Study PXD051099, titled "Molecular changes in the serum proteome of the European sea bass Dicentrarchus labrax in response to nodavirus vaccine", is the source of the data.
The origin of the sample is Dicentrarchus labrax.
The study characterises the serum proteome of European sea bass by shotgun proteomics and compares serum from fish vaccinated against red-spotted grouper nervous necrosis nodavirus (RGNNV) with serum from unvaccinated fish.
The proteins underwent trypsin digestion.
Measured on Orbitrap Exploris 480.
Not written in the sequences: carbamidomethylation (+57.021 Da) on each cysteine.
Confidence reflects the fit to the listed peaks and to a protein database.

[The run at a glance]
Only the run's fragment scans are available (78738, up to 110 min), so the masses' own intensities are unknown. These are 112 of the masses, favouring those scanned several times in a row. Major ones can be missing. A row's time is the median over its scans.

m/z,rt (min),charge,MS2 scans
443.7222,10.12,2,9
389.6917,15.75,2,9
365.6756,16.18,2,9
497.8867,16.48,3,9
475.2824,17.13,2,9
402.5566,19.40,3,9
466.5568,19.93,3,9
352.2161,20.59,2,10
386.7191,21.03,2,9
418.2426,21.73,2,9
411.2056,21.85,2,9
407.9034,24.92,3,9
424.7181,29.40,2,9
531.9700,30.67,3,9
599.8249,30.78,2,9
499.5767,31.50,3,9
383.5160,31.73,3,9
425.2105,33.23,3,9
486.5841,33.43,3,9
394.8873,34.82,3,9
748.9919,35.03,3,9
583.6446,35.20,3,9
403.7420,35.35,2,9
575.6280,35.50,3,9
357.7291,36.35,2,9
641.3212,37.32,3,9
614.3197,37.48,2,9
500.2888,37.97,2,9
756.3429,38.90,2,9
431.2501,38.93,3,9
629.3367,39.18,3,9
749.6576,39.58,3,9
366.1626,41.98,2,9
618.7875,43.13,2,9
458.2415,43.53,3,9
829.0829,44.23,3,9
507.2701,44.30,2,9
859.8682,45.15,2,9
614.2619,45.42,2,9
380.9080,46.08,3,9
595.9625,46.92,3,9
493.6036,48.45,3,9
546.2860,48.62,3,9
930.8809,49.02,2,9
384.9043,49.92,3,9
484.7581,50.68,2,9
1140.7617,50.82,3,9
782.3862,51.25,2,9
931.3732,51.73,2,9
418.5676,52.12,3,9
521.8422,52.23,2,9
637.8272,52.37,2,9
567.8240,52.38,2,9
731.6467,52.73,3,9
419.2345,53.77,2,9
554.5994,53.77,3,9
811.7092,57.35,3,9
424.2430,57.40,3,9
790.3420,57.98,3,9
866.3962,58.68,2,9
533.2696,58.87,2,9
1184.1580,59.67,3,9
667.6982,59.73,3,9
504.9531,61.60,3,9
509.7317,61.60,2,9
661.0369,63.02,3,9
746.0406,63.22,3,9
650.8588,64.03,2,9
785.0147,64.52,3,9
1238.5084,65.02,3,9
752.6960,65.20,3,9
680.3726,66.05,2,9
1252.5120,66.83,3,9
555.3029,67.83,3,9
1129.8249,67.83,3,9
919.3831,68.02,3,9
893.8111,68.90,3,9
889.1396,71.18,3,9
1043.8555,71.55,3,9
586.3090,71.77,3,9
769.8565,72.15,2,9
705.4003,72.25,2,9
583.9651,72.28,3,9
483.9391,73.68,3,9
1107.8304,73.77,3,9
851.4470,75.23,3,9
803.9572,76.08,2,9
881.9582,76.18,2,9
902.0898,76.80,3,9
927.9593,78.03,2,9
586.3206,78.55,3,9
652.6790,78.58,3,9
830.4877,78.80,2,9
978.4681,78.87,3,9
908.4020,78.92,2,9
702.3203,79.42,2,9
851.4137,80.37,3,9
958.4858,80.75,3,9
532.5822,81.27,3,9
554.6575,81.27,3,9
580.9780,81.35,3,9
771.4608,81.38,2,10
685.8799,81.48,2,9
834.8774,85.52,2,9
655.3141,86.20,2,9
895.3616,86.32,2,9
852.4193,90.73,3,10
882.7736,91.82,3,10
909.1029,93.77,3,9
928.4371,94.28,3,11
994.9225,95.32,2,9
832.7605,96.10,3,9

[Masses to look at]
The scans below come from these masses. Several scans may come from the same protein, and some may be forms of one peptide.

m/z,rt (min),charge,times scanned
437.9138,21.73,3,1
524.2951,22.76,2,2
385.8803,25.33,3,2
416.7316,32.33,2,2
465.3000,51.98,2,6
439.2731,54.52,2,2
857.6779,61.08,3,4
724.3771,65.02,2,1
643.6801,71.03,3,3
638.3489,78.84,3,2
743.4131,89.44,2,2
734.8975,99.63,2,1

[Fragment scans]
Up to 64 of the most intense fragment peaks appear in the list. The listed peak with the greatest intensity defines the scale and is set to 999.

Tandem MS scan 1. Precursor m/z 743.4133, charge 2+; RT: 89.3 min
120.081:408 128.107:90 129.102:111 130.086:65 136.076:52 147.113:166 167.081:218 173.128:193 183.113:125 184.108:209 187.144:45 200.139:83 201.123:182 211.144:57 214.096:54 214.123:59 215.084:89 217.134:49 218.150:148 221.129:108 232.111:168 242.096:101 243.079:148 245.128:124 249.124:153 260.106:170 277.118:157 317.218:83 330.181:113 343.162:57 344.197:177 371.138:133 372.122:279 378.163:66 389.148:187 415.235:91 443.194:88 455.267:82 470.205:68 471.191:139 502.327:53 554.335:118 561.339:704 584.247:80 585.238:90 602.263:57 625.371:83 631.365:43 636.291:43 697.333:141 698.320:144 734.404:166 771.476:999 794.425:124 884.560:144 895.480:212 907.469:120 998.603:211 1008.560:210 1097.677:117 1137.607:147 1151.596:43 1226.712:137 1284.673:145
Ion assignments: 147.11 y1; 218.15 y2; 317.22 y3; 561.34 y5; 771.48 y7; 884.56 y8; 998.60 y9; 1097.68 y10; 1226.71 y11; 260.11 b2; 389.15 b3; 602.26 b5; 129.10 y1-H2O; 130.09 y1-NH3; 200.14 y2-H2O; 201.12 y2-NH3; 242.10 b2-H2O; 243.08 b2-NH3; 371.14 b3-H2O; 372.12 b3-NH3; 470.21 b4-H2O; 471.19 b4-NH3; 584.25 b5-H2O; 585.24 b5-NH3; 697.33 b6-H2O; 698.32 b6-NH3; 907.47 b8-H2O; 1151.60 b10-H2O; 232.11 a2; 734.40 parent-H2O^2+; 211.14 internal IP; 217.13 internal PF-CO; 245.13 internal PF; 343.16 internal EVN; 344.20 internal PFV; 415.24 internal PFVA; 455.27 internal PLPF; 554.34 internal PLPFV; 625.37 internal PLPFVA; 120.08 Imm-F
Best match: QMEVNIPLPFVAK (confidence 99%)
Probably co-isolated: VTFELTYEELLK (2+), giving 502.33 y4; 631.37 y5; 794.43 y6; 895.48 y7; 1008.56 y8; 1137.61 y9; 1284.67 y10

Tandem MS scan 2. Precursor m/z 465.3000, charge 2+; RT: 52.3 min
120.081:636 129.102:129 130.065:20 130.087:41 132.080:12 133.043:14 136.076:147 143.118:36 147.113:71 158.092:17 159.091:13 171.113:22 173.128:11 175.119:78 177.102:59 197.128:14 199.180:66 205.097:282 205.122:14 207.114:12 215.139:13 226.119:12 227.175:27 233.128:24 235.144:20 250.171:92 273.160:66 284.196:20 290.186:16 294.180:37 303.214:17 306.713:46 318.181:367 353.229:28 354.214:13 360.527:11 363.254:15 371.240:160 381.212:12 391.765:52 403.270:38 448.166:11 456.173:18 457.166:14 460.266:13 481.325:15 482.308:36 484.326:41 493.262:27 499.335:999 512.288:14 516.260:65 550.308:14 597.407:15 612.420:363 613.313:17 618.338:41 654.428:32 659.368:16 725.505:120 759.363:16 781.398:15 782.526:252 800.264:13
Ion assignments: 175.12 y1; 303.21 y2; 612.42 y5; 306.71 y5^2+; 725.51 y6; 363.25 y6^2+; 782.53 y7; 391.77 y7^2+; 205.10 b2; 318.18 b3; 158.09 y1-NH3; 177.10 a2; 290.19 a3; 143.12 internal GL-CO; 171.11 internal GL; 120.08 Imm-F
Best match: FGLPLVKR (confidence 70%)

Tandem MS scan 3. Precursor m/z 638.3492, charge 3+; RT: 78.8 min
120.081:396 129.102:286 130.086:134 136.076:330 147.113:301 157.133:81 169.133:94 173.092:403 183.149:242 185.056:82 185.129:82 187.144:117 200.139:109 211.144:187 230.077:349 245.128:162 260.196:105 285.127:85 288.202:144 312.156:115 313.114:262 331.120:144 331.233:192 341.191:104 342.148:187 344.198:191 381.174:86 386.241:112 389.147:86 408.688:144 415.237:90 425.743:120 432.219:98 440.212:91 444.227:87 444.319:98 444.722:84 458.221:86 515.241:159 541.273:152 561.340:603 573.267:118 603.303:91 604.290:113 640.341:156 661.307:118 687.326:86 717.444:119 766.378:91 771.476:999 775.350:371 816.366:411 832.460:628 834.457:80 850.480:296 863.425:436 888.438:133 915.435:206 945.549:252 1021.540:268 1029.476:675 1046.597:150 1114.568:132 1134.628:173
Relative to scan 1, this peptide measures about 427.21 Da heavier. Recurring here: scan 1's y1, y5 and y7. Shifted by that mass: scan 1's b2 to 687.33 (b6 here), b3 to 816.37 (b7 here), b5 to 1029.48 (b9 here).
Ion assignments: 147.11 y1; 561.34 y5; 771.48 y7; 386.24 y7^2+; 687.33 b6; 816.37 b7; 408.69 b7^2+; 915.44 b8; 458.22 b8^2+; 1029.48 b9; 515.24 b9^2+; 130.09 y1-NH3; 200.14 y2-H2O; 129.10 a2; 344.20 internal PFV; 389.15 internal QME; 415.24 internal PFVA; 120.08 Imm-F
Best match: VGDRQMEVNIPLPFVAK (confidence 90%)
Probably co-isolated: DNTIDCIIAIK (2+), giving 230.08 b2; 260.20 y2; 331.23 y3; 444.32 y4; 832.46 y7; 945.55 y8; 1046.60 y9

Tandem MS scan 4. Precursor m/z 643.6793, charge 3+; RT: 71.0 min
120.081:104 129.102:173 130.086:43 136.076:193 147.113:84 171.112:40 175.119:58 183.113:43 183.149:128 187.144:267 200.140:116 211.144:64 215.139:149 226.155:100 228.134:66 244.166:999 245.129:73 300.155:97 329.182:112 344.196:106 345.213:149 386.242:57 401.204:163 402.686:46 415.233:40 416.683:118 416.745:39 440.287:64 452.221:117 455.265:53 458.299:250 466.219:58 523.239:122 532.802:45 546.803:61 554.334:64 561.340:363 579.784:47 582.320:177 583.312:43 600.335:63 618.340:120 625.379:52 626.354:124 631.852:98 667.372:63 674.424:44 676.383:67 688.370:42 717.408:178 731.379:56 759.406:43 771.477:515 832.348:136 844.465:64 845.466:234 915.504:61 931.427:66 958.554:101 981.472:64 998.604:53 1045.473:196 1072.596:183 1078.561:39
Compared with scan 3, this peptide measures about 15.99 Da heavier. The peaks in common include scan 3's y1, y5, y7 and y7^2+. Shifted by that mass, divided by the ion's charge: that scan's b7^2+ to 416.68, b8 to 931.43, b8^2+ to 466.22, b9 to 1045.47, b9^2+ to 523.24.
Ion assignments: 147.11 y1; 561.34 y5; 674.42 y6; 771.48 y7; 386.24 y7^2+; 998.60 y9; 416.68 b7^2+; 931.43 b8; 466.22 b8^2+; 1045.47 b9; 523.24 b9^2+; 579.78 b10^2+; 130.09 y1-NH3; 200.14 y2-H2O; 981.47 b9-CH4SO; 129.10 a2; 344.20 internal PFV; 415.23 internal PFVA; 455.27 internal PLPF; 554.33 internal PLPFV; 120.08 Imm-F
Best match: VGDRQM(ox)EVNIPLPFVAK (confidence 90%)
Probably co-isolated: TLNLQVCALVR (2+), giving 175.12 y1; 215.14 b2; 329.18 b3; 618.34 y5; 717.41 y6; 845.47 y7; 958.55 y8; 1072.60 y9

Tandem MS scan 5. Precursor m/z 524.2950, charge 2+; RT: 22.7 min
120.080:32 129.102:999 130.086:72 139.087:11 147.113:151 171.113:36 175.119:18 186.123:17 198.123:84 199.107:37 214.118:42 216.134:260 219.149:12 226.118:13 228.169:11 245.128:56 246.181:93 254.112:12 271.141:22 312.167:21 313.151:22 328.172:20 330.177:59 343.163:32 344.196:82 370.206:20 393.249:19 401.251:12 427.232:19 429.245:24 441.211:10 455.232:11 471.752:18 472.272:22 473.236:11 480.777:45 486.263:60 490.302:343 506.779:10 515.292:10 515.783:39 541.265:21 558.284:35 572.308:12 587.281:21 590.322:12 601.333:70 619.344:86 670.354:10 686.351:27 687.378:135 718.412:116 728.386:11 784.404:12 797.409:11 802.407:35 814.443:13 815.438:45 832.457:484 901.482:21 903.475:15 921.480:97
Ion assignments: 147.11 y1; 246.18 y2; 393.25 y3; 490.30 y4; 619.34 y5; 718.41 y6; 832.46 y7; 480.78 y8^2+; 216.13 b2; 330.18 b3; 429.25 b4; 558.28 b5; 328.17 b6^2+; 802.41 b7; 901.48 b8; 129.10 y1-H2O; 130.09 y1-NH3; 228.17 y2-H2O; 601.33 y5-H2O; 814.44 y7-H2O; 198.12 b2-H2O; 199.11 b2-NH3; 312.17 b3-H2O; 313.15 b3-NH3; 541.27 b5-NH3; 784.40 b7-H2O; 401.25 a4; 515.29 parent-H2O^2+; 515.78 parent-NH3^2+; 186.12 internal NV-CO; 214.12 internal NV; 245.13 internal PF; 343.16 internal NVE; 344.20 internal PFV; 473.24 internal VEPF; 120.08 Imm-F
Best match: SKNVEPFVK (confidence 99%)

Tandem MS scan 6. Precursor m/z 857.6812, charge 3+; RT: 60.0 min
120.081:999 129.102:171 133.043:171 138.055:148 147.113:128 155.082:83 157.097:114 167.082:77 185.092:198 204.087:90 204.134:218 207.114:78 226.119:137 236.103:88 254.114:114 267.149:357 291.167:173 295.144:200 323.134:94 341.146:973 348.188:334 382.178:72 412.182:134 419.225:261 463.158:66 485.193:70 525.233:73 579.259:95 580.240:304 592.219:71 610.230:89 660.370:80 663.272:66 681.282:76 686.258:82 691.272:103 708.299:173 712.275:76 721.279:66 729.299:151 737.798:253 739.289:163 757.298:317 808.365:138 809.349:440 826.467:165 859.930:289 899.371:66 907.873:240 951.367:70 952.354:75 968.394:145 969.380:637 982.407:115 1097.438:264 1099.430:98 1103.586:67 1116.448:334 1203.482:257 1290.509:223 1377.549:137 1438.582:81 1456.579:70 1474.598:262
Ion assignments: nothing assigned
Best match: no confident match
Some peaks fit a peptide that may have been co-isolated: FFSSGCAPGADPSSSFCTQCAGSGK (3+), giving 147.11 y1; 204.13 y2; 291.17 y3; 295.14 b2; 348.19 y4; 382.18 b3; 419.23 y5; 579.26 y6; 686.26 b6; 757.30 b7; 808.37 y8; 968.39 y9; 982.41 b10; 1097.44 b11

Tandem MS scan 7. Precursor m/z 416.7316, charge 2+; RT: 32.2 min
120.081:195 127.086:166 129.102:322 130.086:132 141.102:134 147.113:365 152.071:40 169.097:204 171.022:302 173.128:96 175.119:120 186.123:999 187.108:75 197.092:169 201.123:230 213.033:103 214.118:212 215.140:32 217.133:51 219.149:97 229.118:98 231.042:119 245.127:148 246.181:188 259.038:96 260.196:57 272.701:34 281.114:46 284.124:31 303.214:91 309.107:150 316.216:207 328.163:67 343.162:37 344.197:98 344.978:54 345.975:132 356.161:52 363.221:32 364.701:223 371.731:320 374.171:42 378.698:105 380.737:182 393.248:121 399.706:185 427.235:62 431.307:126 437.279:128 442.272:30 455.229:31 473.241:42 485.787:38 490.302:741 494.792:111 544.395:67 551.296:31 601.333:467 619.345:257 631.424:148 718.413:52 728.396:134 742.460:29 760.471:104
Compared with scan 5, the neutral mass is about 215.13 Da lighter. Recurring here: that scan's y1, y2, y3, y4, y5 and y6. Shifted by that mass: scan 5's b4 to 214.12 (b2 here), b5 to 343.16 (b3 here).
Ion assignments: 147.11 y1; 246.18 y2; 393.25 y3; 490.30 y4; 619.35 y5; 718.41 y6; 214.12 b2; 343.16 b3; 129.10 y1-H2O; 130.09 y1-NH3; 601.33 y5-H2O; 197.09 b2-NH3; 186.12 a2; 201.12 internal VE-CO; 217.13 internal PF-CO; 229.12 internal VE; 245.13 internal PF; 344.20 internal PFV; 356.16 internal EPF-H2O; 374.17 internal EPF; 473.24 internal VEPF; 120.08 Imm-F
Best match: NVEPFVK (confidence 99%)

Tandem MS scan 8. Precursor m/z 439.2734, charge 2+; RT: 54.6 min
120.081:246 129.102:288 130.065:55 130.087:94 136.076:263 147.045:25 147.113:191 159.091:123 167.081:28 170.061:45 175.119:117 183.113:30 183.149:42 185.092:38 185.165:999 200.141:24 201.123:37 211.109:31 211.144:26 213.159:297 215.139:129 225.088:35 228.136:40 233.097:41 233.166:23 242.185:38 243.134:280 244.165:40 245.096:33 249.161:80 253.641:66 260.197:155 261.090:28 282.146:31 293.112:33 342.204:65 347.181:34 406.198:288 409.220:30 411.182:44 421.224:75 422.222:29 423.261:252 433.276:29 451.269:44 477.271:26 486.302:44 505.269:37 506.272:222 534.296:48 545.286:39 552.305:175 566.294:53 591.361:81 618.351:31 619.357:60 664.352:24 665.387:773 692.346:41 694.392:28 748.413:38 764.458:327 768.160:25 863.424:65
Ion assignments: 147.11 y1; 260.20 y2; 423.26 y3; 552.31 y4; 665.39 y5; 764.46 y6; 213.16 b2; 618.35 b5; 129.10 y1-H2O; 130.09 y1-NH3; 242.19 y2-H2O; 534.30 y4-H2O; 185.17 a2; 215.14 internal IE-CO; 243.13 internal IE; 293.11 internal EY; 342.20 internal VIE; 406.20 internal IEY; 505.27 internal VIEY; 136.08 Imm-Y
Best match: IVIEYLK (confidence 99%)

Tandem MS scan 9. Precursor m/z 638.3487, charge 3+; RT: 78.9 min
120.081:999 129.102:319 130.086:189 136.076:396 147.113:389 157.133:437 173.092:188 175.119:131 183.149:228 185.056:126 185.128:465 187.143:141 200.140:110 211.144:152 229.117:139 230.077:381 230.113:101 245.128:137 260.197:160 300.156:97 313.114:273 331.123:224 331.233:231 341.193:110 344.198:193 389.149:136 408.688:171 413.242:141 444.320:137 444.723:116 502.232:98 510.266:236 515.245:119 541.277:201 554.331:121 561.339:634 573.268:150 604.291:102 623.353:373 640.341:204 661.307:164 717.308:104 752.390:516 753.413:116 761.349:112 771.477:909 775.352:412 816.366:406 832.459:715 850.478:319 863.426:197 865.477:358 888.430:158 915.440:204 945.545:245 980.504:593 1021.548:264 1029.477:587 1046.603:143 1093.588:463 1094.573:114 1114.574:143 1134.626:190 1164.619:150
The same precursor as scan 3 and at about the same time. Recurring here: that scan's b7, b7^2+, b8, b9, b9^2+, y1, y5 and y7.
Ion assignments: 147.11 y1; 561.34 y5; 771.48 y7; 816.37 b7; 408.69 b7^2+; 915.44 b8; 1029.48 b9; 515.25 b9^2+; 130.09 y1-NH3; 200.14 y2-H2O; 129.10 a2; 344.20 internal PFV; 389.15 internal QME; 554.33 internal PLPFV; 120.08 Imm-F
Best match: VGDRQMEVNIPLPFVAK (confidence 90%)
Probably co-isolated: DNTIDCIIAIK (2+), giving 230.08 b2; 260.20 y2; 331.12 b3; 331.23 y3; 444.32 y4; 832.46 y7; 945.55 y8

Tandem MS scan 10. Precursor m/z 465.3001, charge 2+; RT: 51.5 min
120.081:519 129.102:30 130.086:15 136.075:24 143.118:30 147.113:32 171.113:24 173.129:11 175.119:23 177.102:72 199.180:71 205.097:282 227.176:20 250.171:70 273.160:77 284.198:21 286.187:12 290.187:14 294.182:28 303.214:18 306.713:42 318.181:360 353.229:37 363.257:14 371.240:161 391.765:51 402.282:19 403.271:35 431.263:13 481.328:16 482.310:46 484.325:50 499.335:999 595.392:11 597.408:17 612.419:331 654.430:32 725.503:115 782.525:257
Ion assignments: 175.12 y1; 303.21 y2; 402.28 y3; 612.42 y5; 306.71 y5^2+; 725.50 y6; 363.26 y6^2+; 782.53 y7; 391.77 y7^2+; 205.10 b2; 318.18 b3; 286.19 y2-NH3; 595.39 y5-NH3; 177.10 a2; 290.19 a3; 143.12 internal GL-CO; 171.11 internal GL; 120.08 Imm-F
Best match: FGLPLVKR (confidence 65%); FLGLPVKR (confidence 10%)

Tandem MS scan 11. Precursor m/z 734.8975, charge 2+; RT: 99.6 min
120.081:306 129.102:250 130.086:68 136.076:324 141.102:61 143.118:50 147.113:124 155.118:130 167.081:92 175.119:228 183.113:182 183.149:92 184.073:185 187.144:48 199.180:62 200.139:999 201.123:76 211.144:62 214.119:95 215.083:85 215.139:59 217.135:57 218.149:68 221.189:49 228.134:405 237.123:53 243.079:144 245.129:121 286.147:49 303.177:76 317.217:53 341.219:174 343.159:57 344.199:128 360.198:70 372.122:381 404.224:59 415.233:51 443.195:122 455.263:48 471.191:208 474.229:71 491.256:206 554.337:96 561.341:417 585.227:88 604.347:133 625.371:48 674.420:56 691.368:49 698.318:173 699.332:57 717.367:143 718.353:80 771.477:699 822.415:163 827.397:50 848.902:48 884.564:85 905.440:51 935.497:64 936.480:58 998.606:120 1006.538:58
Against scan 1, this peptide measures about 17.03 Da lighter. Shared peaks include scan 1's y1, y2, y3, y5, y7, y8 and y9. Shifted by that mass: scan 1's b2 to 243.08, b3 to 372.12, b5 to 585.23.
Ion assignments: 147.11 y1; 218.15 y2; 317.22 y3; 561.34 y5; 674.42 y6; 771.48 y7; 884.56 y8; 998.61 y9; 243.08 b2; 372.12 b3; 471.19 b4; 585.23 b5; 698.32 b6; 129.10 y1-H2O; 130.09 y1-NH3; 200.14 y2-H2O; 201.12 y2-NH3; 215.08 a2; 443.20 a4; 343.16 internal EVN; 344.20 internal PFV; 415.23 internal PFVA; 455.26 internal PLPF; 554.34 internal PLPFV; 625.37 internal PLPFVA; 120.08 Imm-F
Best match: (pyro)-QMEVNIPLPFVAK (confidence 99%)

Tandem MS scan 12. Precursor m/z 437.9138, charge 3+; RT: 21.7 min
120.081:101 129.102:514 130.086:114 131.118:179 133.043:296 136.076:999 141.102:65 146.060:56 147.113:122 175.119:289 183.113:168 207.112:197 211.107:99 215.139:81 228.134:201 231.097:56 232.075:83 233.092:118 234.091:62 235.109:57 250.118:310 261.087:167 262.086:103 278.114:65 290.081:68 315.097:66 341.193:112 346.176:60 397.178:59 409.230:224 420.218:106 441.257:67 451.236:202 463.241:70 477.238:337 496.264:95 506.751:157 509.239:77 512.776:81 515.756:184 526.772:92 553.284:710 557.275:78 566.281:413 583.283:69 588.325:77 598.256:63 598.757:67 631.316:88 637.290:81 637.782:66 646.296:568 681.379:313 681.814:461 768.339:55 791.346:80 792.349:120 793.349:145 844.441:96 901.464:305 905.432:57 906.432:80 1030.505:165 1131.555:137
Ion assignments: 147.11 y1; 441.26 b4; 588.33 b5; 420.22 b7^2+; 477.24 b8^2+; 526.77 b9^2+; 129.10 y1-H2O; 130.09 y1-NH3; 120.08 b2-NH3^2+
Best match: RVNAFHNNVIK (confidence 90%)

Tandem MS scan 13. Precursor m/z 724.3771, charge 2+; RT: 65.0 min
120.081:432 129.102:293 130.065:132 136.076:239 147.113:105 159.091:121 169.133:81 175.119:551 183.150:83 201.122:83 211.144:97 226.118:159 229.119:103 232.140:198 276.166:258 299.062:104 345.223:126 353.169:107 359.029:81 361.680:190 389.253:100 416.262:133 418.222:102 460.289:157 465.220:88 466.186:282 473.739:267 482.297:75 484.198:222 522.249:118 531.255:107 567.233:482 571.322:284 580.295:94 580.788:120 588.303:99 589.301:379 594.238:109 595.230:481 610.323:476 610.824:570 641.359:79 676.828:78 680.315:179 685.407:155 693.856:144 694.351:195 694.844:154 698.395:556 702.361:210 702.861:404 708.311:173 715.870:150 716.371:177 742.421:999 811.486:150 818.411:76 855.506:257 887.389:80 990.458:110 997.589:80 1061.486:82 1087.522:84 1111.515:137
Ion assignments: nothing assigned
Best match: none found

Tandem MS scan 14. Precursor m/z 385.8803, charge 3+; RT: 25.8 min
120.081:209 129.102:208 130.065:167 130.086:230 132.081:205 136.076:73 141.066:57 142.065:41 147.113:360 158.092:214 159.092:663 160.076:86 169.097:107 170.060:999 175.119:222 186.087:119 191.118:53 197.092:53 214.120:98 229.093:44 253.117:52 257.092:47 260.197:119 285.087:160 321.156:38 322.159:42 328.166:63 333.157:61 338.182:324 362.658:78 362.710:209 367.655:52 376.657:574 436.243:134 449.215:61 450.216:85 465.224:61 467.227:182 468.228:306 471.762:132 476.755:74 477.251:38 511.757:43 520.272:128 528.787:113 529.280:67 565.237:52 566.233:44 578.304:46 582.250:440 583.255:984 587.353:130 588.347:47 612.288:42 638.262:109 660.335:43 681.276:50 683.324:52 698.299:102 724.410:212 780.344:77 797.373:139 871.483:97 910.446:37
Ion assignments: 147.11 y1; 260.20 y2; 587.35 y5; 724.41 y6; 362.71 y6^2+; 871.48 y7; 436.24 y7^2+; 471.76 y8^2+; 528.79 y9^2+; 214.12 b2; 683.32 b6; 797.37 b7; 129.10 y1-H2O; 130.09 y1-NH3; 520.27 y9-NH3^2+; 197.09 b2-NH3; 333.16 b6-H2O^2+; 780.34 b7-NH3; 465.22 internal HNNV; 120.08 Imm-F
Best match: VNAFHNNVIK (confidence 99%)

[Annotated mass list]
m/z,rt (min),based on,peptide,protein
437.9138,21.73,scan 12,RVNAFHNNVIK,pum2
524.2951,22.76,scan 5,SKNVEPFVK,pum2
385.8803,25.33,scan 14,VNAFHNNVIK,pum2
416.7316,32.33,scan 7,NVEPFVK,pum2
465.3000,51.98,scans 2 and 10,FGLPLVKR (uncertain),-
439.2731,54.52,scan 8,IVIEYLK,pum2
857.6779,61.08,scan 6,not assigned,-
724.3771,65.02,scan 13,not assigned,-
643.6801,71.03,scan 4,VGDRQM(ox)EVNIPLPFVAK,pum2
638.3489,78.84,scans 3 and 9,VGDRQMEVNIPLPFVAK,pum2
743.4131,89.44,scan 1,QMEVNIPLPFVAK,pum2
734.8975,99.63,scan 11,(pyro)-QMEVNIPLPFVAK,pum2

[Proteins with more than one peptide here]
- Scans 1, 3, 4, 5, 7, 8, 9, 11, 12 and 14: 7 peptides of Vitellogenin domain-containing protein (pum2, A0A8C4GTF6). These scans cover residues 3187-3193, 3225-3235 and 3241-3266 of its 3268 residues.